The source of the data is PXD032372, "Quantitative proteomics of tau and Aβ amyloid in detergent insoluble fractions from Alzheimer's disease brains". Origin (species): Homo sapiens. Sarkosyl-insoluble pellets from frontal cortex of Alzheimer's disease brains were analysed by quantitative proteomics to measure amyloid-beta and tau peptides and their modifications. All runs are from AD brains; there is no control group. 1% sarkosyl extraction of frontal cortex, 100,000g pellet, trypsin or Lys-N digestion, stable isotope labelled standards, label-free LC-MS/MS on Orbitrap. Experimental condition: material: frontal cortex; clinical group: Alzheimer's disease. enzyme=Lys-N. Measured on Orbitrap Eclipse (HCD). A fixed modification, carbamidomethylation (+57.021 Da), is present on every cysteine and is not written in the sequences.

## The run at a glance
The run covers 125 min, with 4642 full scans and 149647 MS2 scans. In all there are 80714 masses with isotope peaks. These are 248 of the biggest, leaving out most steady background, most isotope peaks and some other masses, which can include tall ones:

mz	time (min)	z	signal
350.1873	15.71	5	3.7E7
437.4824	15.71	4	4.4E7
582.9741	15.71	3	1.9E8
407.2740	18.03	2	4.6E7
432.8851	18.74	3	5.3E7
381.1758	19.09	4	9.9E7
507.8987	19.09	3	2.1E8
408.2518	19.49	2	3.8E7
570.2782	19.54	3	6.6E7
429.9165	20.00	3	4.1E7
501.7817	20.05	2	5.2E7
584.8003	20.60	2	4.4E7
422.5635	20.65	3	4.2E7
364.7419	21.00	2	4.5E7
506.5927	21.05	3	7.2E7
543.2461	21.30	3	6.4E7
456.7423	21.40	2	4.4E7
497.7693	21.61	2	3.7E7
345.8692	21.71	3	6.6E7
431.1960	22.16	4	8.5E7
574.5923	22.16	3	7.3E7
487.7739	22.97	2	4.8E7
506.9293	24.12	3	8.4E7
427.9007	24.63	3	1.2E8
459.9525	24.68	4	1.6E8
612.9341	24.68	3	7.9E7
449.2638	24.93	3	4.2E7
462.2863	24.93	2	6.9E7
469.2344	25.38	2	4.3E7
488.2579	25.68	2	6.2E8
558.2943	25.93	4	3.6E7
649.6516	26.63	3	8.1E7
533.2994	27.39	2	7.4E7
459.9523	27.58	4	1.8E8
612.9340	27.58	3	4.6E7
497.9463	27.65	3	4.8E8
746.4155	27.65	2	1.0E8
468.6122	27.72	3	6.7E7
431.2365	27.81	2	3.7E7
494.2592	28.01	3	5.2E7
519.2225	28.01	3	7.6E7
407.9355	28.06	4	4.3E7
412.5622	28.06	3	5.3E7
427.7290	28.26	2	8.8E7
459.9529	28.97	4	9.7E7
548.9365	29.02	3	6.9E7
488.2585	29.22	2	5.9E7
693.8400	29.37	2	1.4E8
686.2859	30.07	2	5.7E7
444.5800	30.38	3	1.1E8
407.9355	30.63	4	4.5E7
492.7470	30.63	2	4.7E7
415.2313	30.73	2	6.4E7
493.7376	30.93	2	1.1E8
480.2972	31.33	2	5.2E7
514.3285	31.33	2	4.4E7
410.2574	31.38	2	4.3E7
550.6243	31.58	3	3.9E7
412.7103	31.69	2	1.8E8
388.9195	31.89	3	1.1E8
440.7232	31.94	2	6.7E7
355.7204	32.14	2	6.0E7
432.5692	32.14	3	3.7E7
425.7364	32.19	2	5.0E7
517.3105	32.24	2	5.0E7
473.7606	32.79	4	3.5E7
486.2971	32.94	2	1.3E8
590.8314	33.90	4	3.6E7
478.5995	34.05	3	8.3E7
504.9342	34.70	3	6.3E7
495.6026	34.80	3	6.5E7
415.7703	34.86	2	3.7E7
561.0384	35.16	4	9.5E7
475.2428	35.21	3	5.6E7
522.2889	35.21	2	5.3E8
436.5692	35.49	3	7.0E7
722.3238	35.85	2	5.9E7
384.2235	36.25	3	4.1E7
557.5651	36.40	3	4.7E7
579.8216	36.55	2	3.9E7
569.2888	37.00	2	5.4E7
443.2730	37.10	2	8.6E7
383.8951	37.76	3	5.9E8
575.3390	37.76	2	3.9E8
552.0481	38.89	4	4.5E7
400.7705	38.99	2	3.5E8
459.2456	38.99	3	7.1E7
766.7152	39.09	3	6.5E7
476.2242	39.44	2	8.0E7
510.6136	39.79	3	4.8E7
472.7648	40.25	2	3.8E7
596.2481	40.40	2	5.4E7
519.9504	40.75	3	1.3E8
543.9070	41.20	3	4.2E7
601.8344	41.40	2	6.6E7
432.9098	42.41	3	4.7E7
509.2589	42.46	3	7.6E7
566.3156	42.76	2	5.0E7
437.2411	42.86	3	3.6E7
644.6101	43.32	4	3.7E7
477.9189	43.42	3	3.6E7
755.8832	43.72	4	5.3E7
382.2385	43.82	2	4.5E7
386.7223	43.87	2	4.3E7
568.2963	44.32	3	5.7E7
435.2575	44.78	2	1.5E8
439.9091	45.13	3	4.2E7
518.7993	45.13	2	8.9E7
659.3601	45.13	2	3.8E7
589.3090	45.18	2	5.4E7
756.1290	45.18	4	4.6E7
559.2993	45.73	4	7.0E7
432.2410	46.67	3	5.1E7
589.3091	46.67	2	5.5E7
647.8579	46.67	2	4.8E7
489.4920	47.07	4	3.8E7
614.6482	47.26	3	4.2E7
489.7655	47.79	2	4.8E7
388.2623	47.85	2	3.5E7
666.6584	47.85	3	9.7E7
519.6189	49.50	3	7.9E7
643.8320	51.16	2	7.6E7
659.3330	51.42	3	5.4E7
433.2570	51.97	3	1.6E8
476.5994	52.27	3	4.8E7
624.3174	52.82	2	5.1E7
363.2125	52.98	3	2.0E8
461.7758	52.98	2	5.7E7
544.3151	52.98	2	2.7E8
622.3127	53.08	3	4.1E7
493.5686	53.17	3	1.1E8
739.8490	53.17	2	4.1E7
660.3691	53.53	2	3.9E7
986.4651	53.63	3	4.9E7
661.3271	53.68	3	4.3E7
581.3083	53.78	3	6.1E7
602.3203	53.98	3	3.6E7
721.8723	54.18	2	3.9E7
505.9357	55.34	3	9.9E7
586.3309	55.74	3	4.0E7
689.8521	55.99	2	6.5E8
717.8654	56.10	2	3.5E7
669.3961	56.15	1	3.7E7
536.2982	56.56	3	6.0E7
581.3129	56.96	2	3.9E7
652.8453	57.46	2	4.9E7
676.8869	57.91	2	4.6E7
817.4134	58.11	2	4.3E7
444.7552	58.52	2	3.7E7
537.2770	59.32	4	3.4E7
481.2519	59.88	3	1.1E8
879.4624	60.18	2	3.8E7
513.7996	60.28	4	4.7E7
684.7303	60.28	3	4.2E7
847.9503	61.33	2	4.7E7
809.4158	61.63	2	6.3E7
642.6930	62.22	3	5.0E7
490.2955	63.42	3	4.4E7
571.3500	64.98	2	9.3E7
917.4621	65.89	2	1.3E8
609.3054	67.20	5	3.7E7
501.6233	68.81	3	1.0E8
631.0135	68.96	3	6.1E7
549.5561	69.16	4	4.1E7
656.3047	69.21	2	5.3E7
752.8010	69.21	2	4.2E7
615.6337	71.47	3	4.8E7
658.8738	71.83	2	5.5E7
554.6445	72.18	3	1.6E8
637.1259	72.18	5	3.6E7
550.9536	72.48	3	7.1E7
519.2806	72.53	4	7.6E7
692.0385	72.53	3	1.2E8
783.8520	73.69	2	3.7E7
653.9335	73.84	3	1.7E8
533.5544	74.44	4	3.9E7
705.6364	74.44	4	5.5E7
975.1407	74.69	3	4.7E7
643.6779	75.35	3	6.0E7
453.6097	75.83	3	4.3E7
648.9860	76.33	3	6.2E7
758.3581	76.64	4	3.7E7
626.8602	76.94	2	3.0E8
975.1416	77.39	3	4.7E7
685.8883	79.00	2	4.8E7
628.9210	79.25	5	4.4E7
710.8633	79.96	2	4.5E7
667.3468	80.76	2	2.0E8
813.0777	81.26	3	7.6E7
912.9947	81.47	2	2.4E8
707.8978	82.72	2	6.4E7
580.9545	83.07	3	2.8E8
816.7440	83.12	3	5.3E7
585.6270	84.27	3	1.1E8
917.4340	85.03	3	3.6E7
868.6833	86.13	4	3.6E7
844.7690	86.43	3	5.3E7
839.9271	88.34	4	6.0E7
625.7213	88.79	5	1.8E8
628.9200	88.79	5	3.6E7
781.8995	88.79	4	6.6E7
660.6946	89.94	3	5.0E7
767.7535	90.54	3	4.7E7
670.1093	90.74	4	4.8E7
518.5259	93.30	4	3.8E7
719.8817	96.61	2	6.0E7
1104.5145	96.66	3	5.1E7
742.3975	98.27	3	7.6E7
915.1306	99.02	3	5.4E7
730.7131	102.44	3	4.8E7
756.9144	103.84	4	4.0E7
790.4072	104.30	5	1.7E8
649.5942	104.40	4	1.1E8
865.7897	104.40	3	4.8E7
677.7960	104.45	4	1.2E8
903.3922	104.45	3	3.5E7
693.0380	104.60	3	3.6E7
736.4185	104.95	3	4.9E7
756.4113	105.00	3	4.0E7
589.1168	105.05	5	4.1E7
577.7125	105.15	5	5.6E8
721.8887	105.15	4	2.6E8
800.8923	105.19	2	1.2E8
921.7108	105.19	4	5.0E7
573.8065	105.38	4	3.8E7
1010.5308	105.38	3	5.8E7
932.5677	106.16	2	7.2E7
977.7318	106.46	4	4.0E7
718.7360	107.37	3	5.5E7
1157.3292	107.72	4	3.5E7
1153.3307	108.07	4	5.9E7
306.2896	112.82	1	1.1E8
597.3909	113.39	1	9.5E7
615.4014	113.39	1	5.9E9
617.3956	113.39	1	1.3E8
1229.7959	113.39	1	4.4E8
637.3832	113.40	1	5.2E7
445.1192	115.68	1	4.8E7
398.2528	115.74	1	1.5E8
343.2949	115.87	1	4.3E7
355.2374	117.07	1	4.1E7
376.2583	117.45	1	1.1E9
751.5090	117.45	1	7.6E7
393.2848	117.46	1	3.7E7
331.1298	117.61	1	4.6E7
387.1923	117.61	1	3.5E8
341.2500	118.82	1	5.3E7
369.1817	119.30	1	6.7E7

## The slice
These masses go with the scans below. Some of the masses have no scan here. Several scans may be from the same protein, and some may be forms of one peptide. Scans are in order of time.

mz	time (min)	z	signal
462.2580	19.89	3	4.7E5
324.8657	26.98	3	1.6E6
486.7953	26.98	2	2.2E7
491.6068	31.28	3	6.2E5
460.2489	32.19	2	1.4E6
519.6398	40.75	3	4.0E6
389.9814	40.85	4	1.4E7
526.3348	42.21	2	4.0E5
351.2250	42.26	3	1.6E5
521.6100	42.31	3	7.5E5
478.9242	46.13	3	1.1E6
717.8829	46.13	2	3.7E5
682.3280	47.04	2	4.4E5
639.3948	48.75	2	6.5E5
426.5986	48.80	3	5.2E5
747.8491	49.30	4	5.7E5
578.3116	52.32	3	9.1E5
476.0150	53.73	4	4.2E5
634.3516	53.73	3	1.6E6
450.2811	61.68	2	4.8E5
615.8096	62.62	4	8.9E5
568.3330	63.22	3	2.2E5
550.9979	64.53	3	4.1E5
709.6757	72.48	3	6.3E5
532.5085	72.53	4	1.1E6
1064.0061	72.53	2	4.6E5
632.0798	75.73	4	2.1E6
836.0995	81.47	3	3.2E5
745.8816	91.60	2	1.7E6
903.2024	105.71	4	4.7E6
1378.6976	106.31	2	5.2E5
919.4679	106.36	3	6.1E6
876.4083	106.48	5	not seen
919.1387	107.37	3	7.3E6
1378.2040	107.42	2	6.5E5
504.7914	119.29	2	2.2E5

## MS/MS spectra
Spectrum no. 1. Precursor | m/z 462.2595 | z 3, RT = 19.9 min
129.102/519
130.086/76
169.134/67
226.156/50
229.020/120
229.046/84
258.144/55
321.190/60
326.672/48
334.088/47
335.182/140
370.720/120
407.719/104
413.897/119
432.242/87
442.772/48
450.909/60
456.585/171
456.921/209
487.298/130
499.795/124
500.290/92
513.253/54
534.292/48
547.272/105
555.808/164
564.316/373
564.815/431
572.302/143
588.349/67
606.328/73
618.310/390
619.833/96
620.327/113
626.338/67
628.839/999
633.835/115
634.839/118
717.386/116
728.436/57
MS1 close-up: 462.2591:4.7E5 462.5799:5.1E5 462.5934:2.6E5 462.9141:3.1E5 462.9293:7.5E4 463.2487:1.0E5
Peptide call: KEENRQILARQ
Estimated confidence: very high
Ions assigned:
258.144,b2
442.772,y7++
456.585,parent-NH3+++
456.921,parent-NH3+++ M+1
487.298,y4
499.795,y8++
555.808,y9-NH3++
564.316,y9++
564.815,y9++ M+1
619.833,y10-H2O++
620.327,y10-NH3++
628.839,y10++
728.436,y6
Another precursor seems to contribute: KKDEAPVADGVEK (3+, m/z 462.58): y4 432.242, y5 547.272, b5 572.302, y6 618.310

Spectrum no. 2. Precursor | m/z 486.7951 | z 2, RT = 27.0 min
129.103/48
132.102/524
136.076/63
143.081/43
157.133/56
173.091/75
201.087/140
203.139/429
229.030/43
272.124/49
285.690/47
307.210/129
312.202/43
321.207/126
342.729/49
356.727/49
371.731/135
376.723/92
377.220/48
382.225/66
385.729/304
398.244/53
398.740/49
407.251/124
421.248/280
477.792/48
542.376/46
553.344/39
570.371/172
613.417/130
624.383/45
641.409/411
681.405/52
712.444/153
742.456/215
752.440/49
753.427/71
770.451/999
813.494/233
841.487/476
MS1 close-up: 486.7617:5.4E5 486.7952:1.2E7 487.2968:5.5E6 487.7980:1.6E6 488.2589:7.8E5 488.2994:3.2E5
Peptide call: KRITAAEAL
Estimated confidence: very high
Ions assigned:
132.102,y1
143.081,internal AA
173.091,internal TA
201.087,internal AE
203.139,y2
272.124,internal AAE
285.690,b5++
312.202,b6-H2O++
321.207,b6++
376.723,b7-H2O++
377.220,b7-NH3++
385.729,b7++
421.248,b8++
477.792,parent-H2O++
542.376,a5
553.344,b5-NH3
570.371,b5
613.417,a6
624.383,b6-NH3
641.409,b6
742.456,a7
752.440,b7-H2O
753.427,b7-NH3
770.451,b7
813.494,a8
841.487,b8

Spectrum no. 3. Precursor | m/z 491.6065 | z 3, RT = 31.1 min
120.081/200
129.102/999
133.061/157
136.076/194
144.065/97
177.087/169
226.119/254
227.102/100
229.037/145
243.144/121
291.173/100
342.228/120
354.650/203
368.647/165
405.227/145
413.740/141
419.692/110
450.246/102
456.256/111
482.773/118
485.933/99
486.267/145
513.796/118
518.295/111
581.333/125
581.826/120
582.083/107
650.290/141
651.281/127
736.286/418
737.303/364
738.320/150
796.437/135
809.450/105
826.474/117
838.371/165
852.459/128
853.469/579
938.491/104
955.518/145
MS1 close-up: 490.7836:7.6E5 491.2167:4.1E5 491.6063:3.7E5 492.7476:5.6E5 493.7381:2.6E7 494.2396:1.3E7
Peptide call: KLRAELDEVNKSA
Estimated confidence: high
Ions assigned:
177.087,y2
291.173,b5-NH3++
405.227,b7-NH3++
413.740,b7++
485.933,parent-NH3+++
486.267,parent-NH3+++ M+1
518.295,y5
581.333,b5-NH3
809.450,b7-NH3
826.474,b7
938.491,b8-NH3
955.518,b8

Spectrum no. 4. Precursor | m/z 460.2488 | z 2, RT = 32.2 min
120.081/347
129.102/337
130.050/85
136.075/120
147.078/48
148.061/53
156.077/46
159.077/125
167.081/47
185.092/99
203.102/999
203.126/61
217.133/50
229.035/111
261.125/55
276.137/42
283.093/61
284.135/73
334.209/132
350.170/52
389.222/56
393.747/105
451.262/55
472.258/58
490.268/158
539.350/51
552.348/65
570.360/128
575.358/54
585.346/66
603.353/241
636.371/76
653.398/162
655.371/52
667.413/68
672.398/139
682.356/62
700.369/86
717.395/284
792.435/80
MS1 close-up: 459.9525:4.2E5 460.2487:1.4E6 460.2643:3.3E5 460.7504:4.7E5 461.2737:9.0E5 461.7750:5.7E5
Peptide call: KM[Oxidation]LTINPS
Estimated confidence: very high
Ions assigned:
185.092,y2-H2O
203.102,y2
261.125,internal M[Oxidation]L
276.137,b2
389.222,b3
472.258,b4-H2O
490.268,b4
575.358,a5
585.346,b5-H2O
603.353,b5
653.398,b6-CH4SO
700.369,b6-NH3
717.395,b6

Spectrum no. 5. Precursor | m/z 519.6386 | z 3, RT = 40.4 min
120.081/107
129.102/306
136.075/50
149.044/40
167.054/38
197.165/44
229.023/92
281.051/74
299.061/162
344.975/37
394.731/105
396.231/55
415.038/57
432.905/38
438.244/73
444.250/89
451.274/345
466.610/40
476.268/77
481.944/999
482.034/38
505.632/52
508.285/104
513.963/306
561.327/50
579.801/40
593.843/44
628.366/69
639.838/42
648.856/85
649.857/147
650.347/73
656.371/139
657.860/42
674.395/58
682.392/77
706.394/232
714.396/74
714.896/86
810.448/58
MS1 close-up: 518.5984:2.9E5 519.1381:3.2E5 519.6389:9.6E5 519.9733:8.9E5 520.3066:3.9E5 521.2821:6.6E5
Peptide call: KLEREARICRLL
Estimated confidence: high
Ions assigned:
396.231,y9+++
451.274,y7++
513.963,parent-NH3+++
561.327,y4
593.843,y9++
649.857,y10-NH3++
656.371,b5
674.395,y5
706.394,y11-NH3++
714.896,y11++

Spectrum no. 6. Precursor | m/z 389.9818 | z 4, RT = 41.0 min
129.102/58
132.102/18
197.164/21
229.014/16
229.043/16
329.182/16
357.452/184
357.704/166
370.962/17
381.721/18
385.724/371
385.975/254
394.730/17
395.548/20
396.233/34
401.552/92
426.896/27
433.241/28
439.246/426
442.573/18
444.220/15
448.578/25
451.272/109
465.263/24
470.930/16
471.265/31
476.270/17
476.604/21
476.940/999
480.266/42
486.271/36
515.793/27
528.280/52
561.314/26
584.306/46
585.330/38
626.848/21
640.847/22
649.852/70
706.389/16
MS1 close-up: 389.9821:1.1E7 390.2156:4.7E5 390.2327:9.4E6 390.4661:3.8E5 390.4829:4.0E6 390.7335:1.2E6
The same neutral mass as scan 5, at another charge. Recurring here: scan 5's y4, y7++ and y9+++.
Peptide call: KLEREARICRLL
Estimated confidence: very high
Ions assigned:
132.102,y1
385.724,parent-NH3++++
385.975,parent-NH3++++ M+1
396.233,y9+++
439.246,y10+++
451.272,y7++
476.940,y11+++
515.793,y8++
528.280,internal LERE
561.314,y4
585.330,y9-NH3++
649.852,y10-NH3++
706.389,y11-NH3++

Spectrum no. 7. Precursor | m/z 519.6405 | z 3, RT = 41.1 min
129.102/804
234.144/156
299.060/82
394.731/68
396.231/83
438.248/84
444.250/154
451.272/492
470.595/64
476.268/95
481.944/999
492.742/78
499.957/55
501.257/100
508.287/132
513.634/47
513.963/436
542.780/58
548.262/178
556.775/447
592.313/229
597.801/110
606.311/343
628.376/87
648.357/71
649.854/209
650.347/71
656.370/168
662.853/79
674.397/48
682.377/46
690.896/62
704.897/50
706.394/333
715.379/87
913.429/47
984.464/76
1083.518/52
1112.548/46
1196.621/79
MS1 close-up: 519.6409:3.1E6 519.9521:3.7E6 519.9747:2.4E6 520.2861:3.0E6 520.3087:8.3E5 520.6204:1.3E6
The same precursor as scan 5. The peaks in common include that scan's b5, y5, y7++ and y9+++.
Peptide call: KLEREARICRLL
Estimated confidence: low
Ions assigned:
396.231,y9+++
451.272,y7++
501.257,internal ARIC
513.634,parent-H2O+++
513.963,parent-NH3+++
628.376,a5
648.357,b10-NH3++
649.854,y10-NH3++
656.370,b5
674.397,y5
704.897,b11-NH3++
706.394,y11-NH3++

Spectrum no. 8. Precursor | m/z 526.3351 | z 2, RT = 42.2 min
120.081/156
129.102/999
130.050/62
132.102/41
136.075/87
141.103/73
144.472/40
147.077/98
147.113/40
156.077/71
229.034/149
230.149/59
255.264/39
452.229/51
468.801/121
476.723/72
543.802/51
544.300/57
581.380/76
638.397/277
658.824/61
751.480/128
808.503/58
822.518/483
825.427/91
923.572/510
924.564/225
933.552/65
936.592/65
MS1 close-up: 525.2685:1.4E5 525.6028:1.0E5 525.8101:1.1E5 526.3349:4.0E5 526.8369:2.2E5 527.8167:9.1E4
Peptide call: KTALGPRVLP
Estimated confidence: very high
Ions assigned:
230.149,b2
468.801,b9++
581.380,y5
638.397,y6
751.480,y7
822.518,y8
923.572,y9
936.592,b9

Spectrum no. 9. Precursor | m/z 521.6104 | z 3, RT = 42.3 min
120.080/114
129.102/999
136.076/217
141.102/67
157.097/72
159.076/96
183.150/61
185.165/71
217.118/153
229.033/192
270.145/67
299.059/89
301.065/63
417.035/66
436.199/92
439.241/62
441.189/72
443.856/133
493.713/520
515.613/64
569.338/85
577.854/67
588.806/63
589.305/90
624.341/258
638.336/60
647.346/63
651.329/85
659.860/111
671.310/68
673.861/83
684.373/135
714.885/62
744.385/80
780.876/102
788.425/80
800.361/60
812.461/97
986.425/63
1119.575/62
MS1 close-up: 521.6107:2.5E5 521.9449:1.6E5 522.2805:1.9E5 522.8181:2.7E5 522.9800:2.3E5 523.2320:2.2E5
Peptide call: KVGGNLDSKGYGVATP
Estimated confidence: high
Ions assigned:
136.076,imm Y
217.118,y2
270.145,y3-H2O
515.613,parent-H2O+++
569.338,b6
588.806,b12++
589.305,y6-H2O
638.336,b13++
673.861,b14++
684.373,b7
1119.575,b11

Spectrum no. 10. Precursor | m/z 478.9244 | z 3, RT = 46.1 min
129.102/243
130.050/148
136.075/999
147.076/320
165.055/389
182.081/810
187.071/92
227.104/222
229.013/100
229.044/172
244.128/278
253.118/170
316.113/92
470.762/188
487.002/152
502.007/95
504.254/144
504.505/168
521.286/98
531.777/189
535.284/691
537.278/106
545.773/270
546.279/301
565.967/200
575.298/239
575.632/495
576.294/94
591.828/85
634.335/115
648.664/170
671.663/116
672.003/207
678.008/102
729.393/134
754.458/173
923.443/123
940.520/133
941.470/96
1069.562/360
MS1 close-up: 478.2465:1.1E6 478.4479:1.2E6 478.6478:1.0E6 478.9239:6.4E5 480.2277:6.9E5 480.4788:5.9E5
Peptide call: KRQVLEGEEIAY
Estimated confidence: very high
Ions assigned:
136.075,imm Y
182.081,y1
187.071,internal EG
253.118,y2
316.113,internal EGE
470.762,b8++
535.284,b9++
591.828,b10++
754.458,b6
923.443,y8
940.520,b8
1069.562,b9

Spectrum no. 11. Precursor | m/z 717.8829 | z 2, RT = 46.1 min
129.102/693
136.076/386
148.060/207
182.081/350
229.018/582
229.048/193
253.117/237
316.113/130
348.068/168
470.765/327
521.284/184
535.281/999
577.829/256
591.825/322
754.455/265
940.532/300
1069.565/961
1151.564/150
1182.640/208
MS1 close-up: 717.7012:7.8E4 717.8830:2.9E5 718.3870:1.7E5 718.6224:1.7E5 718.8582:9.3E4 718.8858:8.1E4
The same neutral mass as scan 10, at another charge and at about the same time. Shared peaks include scan 10's b6, b8, b8++, b9, b9++, b10++, y1 and y2.
Peptide call: KRQVLEGEEIAY
Estimated confidence: high
Ions assigned:
136.076,imm Y
182.081,y1
253.117,y2
316.113,internal EGE
470.765,b8++
535.281,b9++
591.825,b10++
754.455,b6
940.532,b8
1069.565,b9
1182.640,b10

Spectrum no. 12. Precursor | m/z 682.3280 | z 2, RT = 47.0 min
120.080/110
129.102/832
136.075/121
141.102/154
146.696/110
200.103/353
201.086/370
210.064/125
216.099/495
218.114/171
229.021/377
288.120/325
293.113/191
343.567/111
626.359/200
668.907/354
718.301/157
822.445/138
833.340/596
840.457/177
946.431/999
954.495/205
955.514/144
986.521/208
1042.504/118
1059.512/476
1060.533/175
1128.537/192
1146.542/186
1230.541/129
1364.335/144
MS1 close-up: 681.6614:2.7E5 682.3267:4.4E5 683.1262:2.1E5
Peptide call: KATQCEDLLSQA
Estimated confidence: high
Ions assigned:
200.103,y2-H2O
201.086,y2-NH3
216.099,internal SQ
218.114,y2
288.120,y3-NH3
833.340,b7
946.431,b8
1042.504,b9-NH3
1059.512,b9
1128.537,b10-H2O
1146.542,b10

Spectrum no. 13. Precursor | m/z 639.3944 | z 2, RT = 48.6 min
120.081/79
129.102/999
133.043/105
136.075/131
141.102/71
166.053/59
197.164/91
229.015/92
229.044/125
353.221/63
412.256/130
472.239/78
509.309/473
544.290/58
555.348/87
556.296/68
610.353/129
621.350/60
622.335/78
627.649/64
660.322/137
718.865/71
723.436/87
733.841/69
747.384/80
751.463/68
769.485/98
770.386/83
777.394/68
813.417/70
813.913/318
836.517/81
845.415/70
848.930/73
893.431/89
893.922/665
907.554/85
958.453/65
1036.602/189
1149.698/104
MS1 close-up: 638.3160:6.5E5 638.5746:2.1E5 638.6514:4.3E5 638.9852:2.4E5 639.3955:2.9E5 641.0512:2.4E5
Peptide call: KLEAIITPPPAK
Estimated confidence: very high
Ions assigned:
129.102,y1-H2O
353.221,b3-H2O
412.256,y4
509.309,y5
555.348,b5
610.353,y6
723.436,y7
751.463,b7-H2O
769.485,b7
836.517,y8
907.554,y9
1036.602,y10
1149.698,y11

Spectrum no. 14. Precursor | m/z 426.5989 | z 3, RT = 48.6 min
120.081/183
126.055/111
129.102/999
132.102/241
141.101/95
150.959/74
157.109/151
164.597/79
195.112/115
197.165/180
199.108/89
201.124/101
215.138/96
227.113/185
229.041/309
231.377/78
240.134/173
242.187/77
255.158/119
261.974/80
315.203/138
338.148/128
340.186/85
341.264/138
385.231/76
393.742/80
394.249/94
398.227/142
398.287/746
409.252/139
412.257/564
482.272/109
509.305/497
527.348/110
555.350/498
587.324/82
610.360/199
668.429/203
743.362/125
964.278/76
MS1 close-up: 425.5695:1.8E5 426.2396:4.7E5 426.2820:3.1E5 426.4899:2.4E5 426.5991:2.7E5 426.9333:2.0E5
The same neutral mass as scan 13, in a different charge state and at about the same time. The peaks in common include that scan's b5, y4, y5 and y6.
Peptide call: KLEAIITPPPAK
Estimated confidence: very high
Ions assigned:
129.102,y1-H2O
201.124,y2-NH3
242.187,b2
255.158,y5++
315.203,y3
412.257,y4
509.305,y5
555.350,b5
610.360,y6
668.429,b6

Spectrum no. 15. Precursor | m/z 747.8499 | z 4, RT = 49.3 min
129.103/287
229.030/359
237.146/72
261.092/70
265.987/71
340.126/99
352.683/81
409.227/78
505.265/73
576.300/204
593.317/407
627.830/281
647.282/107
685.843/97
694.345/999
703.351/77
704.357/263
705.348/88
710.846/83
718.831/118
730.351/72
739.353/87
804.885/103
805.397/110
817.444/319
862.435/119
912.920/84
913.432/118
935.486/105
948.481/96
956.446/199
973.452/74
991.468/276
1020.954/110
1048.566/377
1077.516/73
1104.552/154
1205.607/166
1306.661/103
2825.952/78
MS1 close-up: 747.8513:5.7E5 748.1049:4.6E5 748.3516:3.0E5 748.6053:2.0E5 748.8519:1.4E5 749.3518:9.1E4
Peptide call: KSSSSVQLMESSESTNTTIEDEDTKVR
Estimated confidence: high
Ions assigned:
352.683,b7++
409.227,b8++
576.300,b6
704.357,b7
710.846,y12++
804.885,y14++
817.444,b8
862.435,y7
912.920,y16++
948.481,b9
956.446,y17++
973.452,y8-H2O
991.468,y8
1020.954,y18++
1077.516,b10
1104.552,y9
1205.607,y10
1306.661,y11

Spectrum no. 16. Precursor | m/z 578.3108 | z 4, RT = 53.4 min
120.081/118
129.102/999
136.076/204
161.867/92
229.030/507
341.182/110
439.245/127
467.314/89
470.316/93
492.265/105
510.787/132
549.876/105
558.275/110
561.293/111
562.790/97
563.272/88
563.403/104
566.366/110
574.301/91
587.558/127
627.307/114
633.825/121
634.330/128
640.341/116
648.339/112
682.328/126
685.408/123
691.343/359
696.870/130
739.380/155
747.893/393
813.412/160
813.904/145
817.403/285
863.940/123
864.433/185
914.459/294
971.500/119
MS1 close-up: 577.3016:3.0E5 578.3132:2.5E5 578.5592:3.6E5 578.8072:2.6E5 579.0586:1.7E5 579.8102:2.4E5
Peptide call: KGAILTTMLATRNFSGGKSGGN[Deamidated]K
Estimated confidence: low
Also possible: KGAILTTMLATRN[Deamidated]FSGGKSGGNK (very low)
These differ only in where the modification sits.
Ions assigned (top candidate):
120.081,b3-H2O++
129.102,y1-H2O
566.366,b6-H2O
648.339,y7
691.343,y14++
739.380,y15-NH3++
747.893,y15++
813.412,y16++
863.940,y17++
914.459,y18++

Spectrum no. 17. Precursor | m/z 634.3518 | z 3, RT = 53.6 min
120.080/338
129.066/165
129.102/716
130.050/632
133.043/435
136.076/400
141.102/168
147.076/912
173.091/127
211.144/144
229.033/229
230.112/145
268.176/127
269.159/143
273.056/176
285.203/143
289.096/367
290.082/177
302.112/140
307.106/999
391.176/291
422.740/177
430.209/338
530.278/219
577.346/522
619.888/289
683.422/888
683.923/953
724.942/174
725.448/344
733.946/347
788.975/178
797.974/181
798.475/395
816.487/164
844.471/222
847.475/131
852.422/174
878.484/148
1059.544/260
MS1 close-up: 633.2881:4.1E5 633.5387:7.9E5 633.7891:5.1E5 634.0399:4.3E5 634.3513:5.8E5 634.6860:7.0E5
Peptide call: KRPNKPLFTALVTQCQ
Estimated confidence: high
Ions assigned:
120.080,imm F
129.066,y1-H2O
130.050,y1-NH3
133.043,imm C(cam)
147.076,y1
173.091,internal TA
211.144,internal PL
230.112,internal TQ
268.176,b2-NH3
285.203,b2
289.096,y2-H2O
290.082,y2-NH3
307.106,y2
577.346,b10++
683.422,b12++
683.923,b12++ M+1
724.942,b13-H2O++
733.946,b13++
788.975,b14-H2O++
797.974,b14++

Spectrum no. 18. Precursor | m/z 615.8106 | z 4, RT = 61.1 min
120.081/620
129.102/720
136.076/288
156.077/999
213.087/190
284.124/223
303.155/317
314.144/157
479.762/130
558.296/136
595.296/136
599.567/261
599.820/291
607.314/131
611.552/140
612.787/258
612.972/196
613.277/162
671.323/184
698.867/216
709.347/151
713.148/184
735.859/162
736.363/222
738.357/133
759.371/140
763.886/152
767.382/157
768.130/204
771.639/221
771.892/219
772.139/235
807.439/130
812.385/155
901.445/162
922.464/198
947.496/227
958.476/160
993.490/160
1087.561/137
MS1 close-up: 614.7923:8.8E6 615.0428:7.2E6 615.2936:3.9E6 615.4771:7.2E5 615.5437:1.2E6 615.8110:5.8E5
Peptide call: KM[Oxidation]AQALEELRSQHDEQVRLY
Estimated confidence: high
Ions assigned:
136.076,imm Y
558.296,y13+++
611.552,parent-NH3++++
763.886,y12-NH3++
807.439,y6
901.445,y14++
922.464,y7
993.490,y16++

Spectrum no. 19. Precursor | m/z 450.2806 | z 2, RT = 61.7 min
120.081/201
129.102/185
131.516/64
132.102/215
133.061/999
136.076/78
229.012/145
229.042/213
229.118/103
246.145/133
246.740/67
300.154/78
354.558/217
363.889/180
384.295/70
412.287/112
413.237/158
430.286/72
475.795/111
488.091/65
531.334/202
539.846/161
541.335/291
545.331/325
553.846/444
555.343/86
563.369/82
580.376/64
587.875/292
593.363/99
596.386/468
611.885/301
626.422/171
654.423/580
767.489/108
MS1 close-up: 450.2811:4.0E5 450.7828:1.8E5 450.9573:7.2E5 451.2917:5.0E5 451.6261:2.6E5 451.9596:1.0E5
Peptide call: KLAVEILN
Estimated confidence: very high
Ions assigned:
133.061,y1
229.118,y2-NH3
246.145,y2
300.154,internal AVE
384.295,a4
412.287,b4
413.237,internal LAVE
541.335,b5
626.422,a6
654.423,b6
767.489,b7

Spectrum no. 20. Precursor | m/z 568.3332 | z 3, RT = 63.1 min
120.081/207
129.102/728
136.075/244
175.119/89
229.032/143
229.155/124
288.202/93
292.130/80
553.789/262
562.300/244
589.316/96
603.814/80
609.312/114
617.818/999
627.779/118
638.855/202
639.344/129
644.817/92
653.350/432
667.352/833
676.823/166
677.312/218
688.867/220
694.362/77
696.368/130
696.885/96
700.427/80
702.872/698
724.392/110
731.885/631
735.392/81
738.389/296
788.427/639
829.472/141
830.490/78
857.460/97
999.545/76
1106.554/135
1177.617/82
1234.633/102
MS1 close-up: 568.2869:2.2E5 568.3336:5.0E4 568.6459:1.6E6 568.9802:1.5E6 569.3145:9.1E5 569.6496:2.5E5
Peptide call: KKGGKEFVEAVLELR
Estimated confidence: high
Ions assigned:
120.081,imm F
129.102,b2++
175.119,y1
288.202,y2
700.427,y6
829.472,y7

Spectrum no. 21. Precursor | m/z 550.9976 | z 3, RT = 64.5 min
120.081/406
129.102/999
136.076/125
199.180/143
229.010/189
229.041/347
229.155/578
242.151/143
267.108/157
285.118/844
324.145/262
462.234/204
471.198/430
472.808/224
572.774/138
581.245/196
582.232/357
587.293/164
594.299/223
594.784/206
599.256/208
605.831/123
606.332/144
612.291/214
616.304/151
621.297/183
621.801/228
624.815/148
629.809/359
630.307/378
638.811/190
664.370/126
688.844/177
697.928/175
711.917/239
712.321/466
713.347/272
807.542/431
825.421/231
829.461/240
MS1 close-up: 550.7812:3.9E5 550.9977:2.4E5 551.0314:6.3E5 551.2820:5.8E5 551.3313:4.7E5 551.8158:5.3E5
Peptide call: KSELEKEPLRVIPL
Estimated confidence: low
Ions assigned:
229.155,y2
587.293,b5
711.917,b12++
807.542,y7

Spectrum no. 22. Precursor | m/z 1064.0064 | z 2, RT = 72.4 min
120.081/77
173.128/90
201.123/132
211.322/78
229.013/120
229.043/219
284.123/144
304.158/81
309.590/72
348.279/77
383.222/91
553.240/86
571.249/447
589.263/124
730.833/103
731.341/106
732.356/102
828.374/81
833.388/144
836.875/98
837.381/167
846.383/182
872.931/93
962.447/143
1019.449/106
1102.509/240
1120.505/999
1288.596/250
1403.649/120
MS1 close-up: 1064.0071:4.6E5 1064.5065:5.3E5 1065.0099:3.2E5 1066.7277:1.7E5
Peptide call: KAASADSTTEGTPADGFTVLST
Estimated confidence: high
Ions assigned:
120.081,imm F
173.128,internal TV-CO
201.123,internal TV
284.123,internal PAD
589.263,internal PADGFT
730.833,b16++
731.341,b16++ M+1
732.356,b8
833.388,b9
846.383,b18-NH3++
962.447,b10
1019.449,b11
1102.509,b12-H2O
1120.505,b12
1288.596,b14
1403.649,b15

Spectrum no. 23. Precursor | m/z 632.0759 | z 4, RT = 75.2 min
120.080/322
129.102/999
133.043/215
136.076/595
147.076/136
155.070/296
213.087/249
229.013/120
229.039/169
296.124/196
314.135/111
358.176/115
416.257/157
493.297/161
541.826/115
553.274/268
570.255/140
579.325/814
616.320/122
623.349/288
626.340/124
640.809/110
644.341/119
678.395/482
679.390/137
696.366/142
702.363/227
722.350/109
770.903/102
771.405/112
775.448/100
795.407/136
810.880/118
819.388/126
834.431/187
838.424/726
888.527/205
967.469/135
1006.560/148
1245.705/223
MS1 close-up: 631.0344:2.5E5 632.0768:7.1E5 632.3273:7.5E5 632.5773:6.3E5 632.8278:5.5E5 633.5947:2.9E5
Peptide call: KKYQLNLPPYPDTECVYRLQ
Estimated confidence: very high
Ions assigned:
129.102,b2++
133.043,imm C(cam)
136.076,imm Y
147.076,y1
213.087,internal PD
296.124,internal PDT-H2O
314.135,internal PDT
358.176,internal PPY
416.257,y3
493.297,b8++
541.826,b9++
570.255,internal PPYPD
579.325,y4
623.349,b10++
640.809,y10++
678.395,y5
770.903,b13-H2O++
771.405,b13-NH3++
775.448,b6
810.880,y13-NH3++
819.388,y13++
838.424,y6
888.527,b7
967.469,y7
1245.705,b10

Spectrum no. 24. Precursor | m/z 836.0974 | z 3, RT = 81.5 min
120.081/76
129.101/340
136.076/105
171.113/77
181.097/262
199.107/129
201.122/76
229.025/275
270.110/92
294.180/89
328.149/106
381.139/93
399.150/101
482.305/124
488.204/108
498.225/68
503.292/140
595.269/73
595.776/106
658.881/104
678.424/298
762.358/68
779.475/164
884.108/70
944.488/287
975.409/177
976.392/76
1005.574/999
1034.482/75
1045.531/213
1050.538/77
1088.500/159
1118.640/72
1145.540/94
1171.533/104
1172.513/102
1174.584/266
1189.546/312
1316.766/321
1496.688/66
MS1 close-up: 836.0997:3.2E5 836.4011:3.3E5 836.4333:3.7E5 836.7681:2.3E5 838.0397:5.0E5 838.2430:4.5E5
Peptide call: KQASEDSNDLTPTLPETPVPLPR selected as M+1
Estimated confidence: high
Ions assigned:
120.081,b2-H2O++
171.113,internal TP-CO
181.097,internal TP-H2O
199.107,internal TP
294.180,internal PVP
328.149,internal PET
482.305,y4
488.204,b9++
503.292,y9++
595.269,b11++
595.776,b11++ M+1
658.881,y12++
678.424,y6
779.475,y7
975.409,b9
1005.574,y9
1088.500,b10
1118.640,y10
1171.533,b11-H2O
1172.513,b11-NH3
1189.546,b11
1316.766,y12

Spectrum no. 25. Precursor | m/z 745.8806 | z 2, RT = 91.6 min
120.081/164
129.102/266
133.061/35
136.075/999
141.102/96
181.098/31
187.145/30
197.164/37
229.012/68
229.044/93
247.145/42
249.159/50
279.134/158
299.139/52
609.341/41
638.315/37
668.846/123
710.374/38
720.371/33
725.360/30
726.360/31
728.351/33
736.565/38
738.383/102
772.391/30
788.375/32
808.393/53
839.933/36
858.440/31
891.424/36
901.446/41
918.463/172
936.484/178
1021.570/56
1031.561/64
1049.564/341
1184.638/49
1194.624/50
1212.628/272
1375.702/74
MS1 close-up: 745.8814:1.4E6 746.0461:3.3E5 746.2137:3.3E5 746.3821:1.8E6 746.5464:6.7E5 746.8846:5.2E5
Peptide call: KLFGYEPTIYYP
Estimated confidence: very high
Ions assigned:
120.081,imm F
136.075,imm Y
279.134,y2
609.341,b5
638.315,y5-H2O
720.371,b6-H2O
738.383,b6
918.463,b8-H2O
936.484,b8
1021.570,a9
1031.561,b9-H2O
1049.564,b9
1184.638,a10
1194.624,b10-H2O
1212.628,b10
1375.702,b11

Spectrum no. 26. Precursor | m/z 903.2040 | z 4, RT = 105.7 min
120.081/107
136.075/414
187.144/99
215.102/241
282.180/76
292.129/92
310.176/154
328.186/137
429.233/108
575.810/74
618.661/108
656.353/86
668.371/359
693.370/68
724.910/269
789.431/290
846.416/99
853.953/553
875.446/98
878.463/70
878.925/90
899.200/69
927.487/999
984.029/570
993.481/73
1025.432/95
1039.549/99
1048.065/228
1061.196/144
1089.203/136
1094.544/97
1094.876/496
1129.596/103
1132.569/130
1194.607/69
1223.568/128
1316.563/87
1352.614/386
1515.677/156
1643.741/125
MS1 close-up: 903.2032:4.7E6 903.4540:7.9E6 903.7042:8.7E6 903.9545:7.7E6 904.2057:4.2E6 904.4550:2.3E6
Peptide call: [Acetyl]-ATITCTRFTEEYQLFEELGKGAFSVVRRCV
Estimated confidence: very high
Ions assigned:
120.081,imm F
136.075,imm Y
215.102,b2
292.129,internal YQ
310.176,b3-H2O
328.186,b3
429.233,b4
575.810,y10++
618.661,y16+++
656.353,y17+++
668.371,y12++
724.910,y13++
789.431,y14++
846.416,b7
853.953,y15++
878.925,b14++
927.487,y16++
984.029,y17++
993.481,b8
1039.549,y18-NH3++
1048.065,y18++
1061.196,y26+++
1094.544,b9
1094.876,y27+++
1129.596,y19++
1132.569,y28+++
1223.568,b10
1352.614,b11
1515.677,b12
1643.741,b13

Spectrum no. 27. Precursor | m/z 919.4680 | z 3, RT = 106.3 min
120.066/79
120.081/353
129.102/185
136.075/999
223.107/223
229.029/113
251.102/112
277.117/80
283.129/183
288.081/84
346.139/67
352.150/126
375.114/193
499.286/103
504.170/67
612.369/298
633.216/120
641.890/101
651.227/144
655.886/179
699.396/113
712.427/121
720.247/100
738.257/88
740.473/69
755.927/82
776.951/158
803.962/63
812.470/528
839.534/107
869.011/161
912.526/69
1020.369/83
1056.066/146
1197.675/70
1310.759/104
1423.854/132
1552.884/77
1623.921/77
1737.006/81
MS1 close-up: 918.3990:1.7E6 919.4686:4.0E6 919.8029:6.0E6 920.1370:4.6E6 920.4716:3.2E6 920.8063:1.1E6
Peptide call: KQEIIKVTEQLIEAISN[Deamidated]GDFESYT
Estimated confidence: high
Ions assigned:
120.066,y1
120.081,b2-H2O++
136.075,imm Y
223.107,internal SY-CO
251.102,internal SY
277.117,internal FE
283.129,y2
288.081,internal N[Deamidated]GD
352.150,y3-H2O
375.114,internal SN[Deamidated]GD
499.286,b4
612.369,b5
655.886,b11++
712.427,b12++
740.473,b6
776.951,b13++
803.962,b14-NH3++
812.470,b14++
839.534,b7
869.011,b15++
912.526,b16++
1020.369,y9
1056.066,b19++
1197.675,b10
1310.759,b11
1423.854,b12
1552.884,b13
1623.921,b14
1737.006,b15

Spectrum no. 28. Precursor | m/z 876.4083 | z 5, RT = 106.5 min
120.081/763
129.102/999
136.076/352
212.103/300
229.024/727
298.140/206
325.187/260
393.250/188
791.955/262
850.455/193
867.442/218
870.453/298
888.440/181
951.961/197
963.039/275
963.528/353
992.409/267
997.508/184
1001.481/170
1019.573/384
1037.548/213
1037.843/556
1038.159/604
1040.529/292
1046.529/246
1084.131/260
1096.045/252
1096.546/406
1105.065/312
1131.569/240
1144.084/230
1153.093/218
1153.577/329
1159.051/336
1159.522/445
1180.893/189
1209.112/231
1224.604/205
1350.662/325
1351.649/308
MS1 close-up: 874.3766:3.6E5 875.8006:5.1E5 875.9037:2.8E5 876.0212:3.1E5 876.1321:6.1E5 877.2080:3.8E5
Peptide call: KMCDPGMTAFEPEALGNLVEGLDFHRFYFENLWSRNS
Estimated confidence: low
Ions assigned:
120.081,imm F
136.076,imm Y
951.961,y14++
992.409,b9
1159.051,y18++
1350.662,y22++

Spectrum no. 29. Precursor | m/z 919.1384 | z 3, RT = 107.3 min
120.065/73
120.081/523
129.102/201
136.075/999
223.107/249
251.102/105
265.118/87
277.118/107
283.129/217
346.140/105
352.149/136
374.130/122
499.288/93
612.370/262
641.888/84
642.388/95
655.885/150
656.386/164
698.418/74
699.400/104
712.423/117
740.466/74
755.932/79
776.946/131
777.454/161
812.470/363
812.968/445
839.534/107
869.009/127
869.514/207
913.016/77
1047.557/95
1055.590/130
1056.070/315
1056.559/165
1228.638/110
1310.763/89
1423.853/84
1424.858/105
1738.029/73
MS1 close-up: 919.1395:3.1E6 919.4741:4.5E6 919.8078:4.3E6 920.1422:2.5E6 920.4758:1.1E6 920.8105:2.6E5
Relative to scan 27, the neutral mass is about 0.99 Da lighter. Shared peaks include that scan's b11++, b12, b12++, b13++, b14++, b15++, y1 and y2.
Peptide call: KQEIIKVTEQLIEAISNGDFESYT
Estimated confidence: very high
Ions assigned:
120.065,y1
120.081,b2-H2O++
136.075,imm Y
223.107,internal SY-CO
251.102,internal SY
265.118,y2-H2O
277.118,internal FE
283.129,y2
352.149,y3-H2O
374.130,internal SNGD
499.288,b4
612.370,b5
655.885,b11++
656.386,b11++ M+1
712.423,b12++
740.466,b6
776.946,b13++
777.454,b13++ M+1
812.470,b14++
812.968,b14++ M+1
839.534,b7
869.009,b15++
869.514,b15++ M+1
1228.638,b22-NH3++
1310.763,b11
1423.853,b12
1424.858,b12 M+1

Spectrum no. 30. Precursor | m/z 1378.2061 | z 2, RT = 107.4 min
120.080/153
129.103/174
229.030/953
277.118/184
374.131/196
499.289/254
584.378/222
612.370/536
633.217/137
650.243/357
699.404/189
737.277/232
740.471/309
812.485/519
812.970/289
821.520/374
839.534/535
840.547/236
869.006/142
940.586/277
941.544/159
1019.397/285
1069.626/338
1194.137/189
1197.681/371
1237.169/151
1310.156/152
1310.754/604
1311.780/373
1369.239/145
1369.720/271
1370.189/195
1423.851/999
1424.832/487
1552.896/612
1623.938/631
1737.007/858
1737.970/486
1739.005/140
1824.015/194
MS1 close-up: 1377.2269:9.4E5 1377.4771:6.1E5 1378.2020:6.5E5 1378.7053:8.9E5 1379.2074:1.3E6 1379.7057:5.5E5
The same neutral mass as scan 29, in a different charge state and at about the same time. The peaks in common include scan 29's b4, b5, b6, b7, b11, b12, b14++ and b15++.
Peptide call: KQEIIKVTEQLIEAISNGDFESYT
Estimated confidence: very high
Ions assigned:
120.080,imm F
277.118,internal FE
374.131,internal SNGD
499.289,b4
584.378,a5
612.370,b5
740.471,b6
812.485,b14++
821.520,b7-H2O
839.534,b7
869.006,b15++
940.586,b8
1019.397,y9
1069.626,b9
1197.681,b10
1310.156,b23-NH3++
1310.754,b11
1423.851,b12
1552.896,b13
1623.938,b14
1737.007,b15
1824.015,b16

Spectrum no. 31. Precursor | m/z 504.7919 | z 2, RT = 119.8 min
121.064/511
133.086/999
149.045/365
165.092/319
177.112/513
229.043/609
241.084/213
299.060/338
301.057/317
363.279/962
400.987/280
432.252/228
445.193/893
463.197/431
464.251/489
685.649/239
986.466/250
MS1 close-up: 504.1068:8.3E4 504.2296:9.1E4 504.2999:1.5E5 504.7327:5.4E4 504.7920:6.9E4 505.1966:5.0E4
Peptide call: no peptide assigned

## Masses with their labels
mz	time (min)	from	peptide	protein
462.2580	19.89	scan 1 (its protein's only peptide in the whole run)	KEENRQILARQ	PRKAR1B (rests on one peptide)
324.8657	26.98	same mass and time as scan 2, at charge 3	KRITAAEAL	CAMK2A
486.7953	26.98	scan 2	KRITAAEAL	CAMK2A
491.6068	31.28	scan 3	KLRAELDEVNKSA	LMNB2
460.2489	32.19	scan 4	KM[Oxidation]LTINPS	CAMK2A
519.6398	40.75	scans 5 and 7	KLEREARICRLL	CAMK2A (or a close relative)
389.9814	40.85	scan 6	KLEREARICRLL	CAMK2A (or a close relative)
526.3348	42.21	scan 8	KTALGPRVLP	ASAP1
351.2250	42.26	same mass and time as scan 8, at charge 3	KTALGPRVLP	ASAP1
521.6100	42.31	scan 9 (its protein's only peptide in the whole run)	KVGGNLDSKGYGVATP	GRIA3 (or a close relative) (rests on one peptide)
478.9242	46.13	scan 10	KRQVLEGEEIAY	LMNB2
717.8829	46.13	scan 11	KRQVLEGEEIAY	LMNB2
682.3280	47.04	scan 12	KATQCEDLLSQA	ASAP1
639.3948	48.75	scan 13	KLEAIITPPPAK	MACROH2A1
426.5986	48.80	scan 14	KLEAIITPPPAK	MACROH2A1
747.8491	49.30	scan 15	KSSSSVQLMESSESTNTTIEDEDTKVR	a variant or close relative of CAMK2A
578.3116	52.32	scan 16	KGAILTTMLATRNFSGGKSGGN[Deamidated]K (uncertain)	CAMK2A, if the peptide is right
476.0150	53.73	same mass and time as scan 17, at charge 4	KRPNKPLFTALVTQCQ	NAXE
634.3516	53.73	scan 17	KRPNKPLFTALVTQCQ	NAXE
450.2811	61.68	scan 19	KLAVEILN	EIF2AK2
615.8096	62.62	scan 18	KM[Oxidation]AQALEELRSQHDEQVRLY	LMNB2
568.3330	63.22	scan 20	KKGGKEFVEAVLELR	MACROH2A1
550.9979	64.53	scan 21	KSELEKEPLRVIPL (uncertain)	PLEKHA1, if the peptide is right
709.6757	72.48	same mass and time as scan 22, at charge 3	KAASADSTTEGTPADGFTVLST	MACROH2A1
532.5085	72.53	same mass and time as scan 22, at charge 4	KAASADSTTEGTPADGFTVLST	MACROH2A1
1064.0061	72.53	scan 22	KAASADSTTEGTPADGFTVLST	MACROH2A1
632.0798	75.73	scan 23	KKYQLNLPPYPDTECVYRLQ	NAXE
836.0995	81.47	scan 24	KQASEDSNDLTPTLPETPVPLPR selected as M+1	ASAP1
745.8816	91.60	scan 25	KLFGYEPTIYYP	NAXE
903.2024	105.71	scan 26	[Acetyl]-ATITCTRFTEEYQLFEELGKGAFSVVRRCV	CAMK2A
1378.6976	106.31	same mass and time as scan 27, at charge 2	KQEIIKVTEQLIEAISN[Deamidated]GDFESYT	CAMK2A
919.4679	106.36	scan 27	KQEIIKVTEQLIEAISN[Deamidated]GDFESYT	CAMK2A
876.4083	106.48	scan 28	KMCDPGMTAFEPEALGNLVEGLDFHRFYFENLWSRNS (uncertain)	CAMK2A, if the peptide is right
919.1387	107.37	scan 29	KQEIIKVTEQLIEAISNGDFESYT	CAMK2A
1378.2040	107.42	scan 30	KQEIIKVTEQLIEAISNGDFESYT	CAMK2A
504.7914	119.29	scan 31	unknown	-

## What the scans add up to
- Scans 2, 4, 5, 6, 15, 26, 27, 29 and 30: 6 peptides of Calcium/calmodulin-dependent protein kinase type II subunit alpha (CAMK2A, Q9UQM7) or of its close relatives. Scans 7, 16 and 28 may belong here too.
- Scans 3, 10, 11 and 18: 3 peptides of Lamin-B2 (LMNB2, Q03252). These scans cover residues 123-135, 255-274 and 504-515 of its 620 residues.
- Scans 8, 12 and 24: 3 peptides of Arf-GAP with SH3 domain, ANK repeat and PH domain-containing protein 1 (ASAP1, Q9ULH1). These scans cover residues 681-692, 886-895 and 1038-1060 of its 1129 residues.
- Scans 13, 14, 20 and 22: 3 peptides of Core histone macro-H2A.1 (MACROH2A1, O75367). These scans cover residues 123-134, 167-188 and 232-246 of its 369 residues.
- Scans 17, 23 and 25: 3 peptides of NAD(P)H-hydrate epimerase (NAXE, Q8NCW5). These scans cover residues 132-159 and 269-288 of its 288 residues.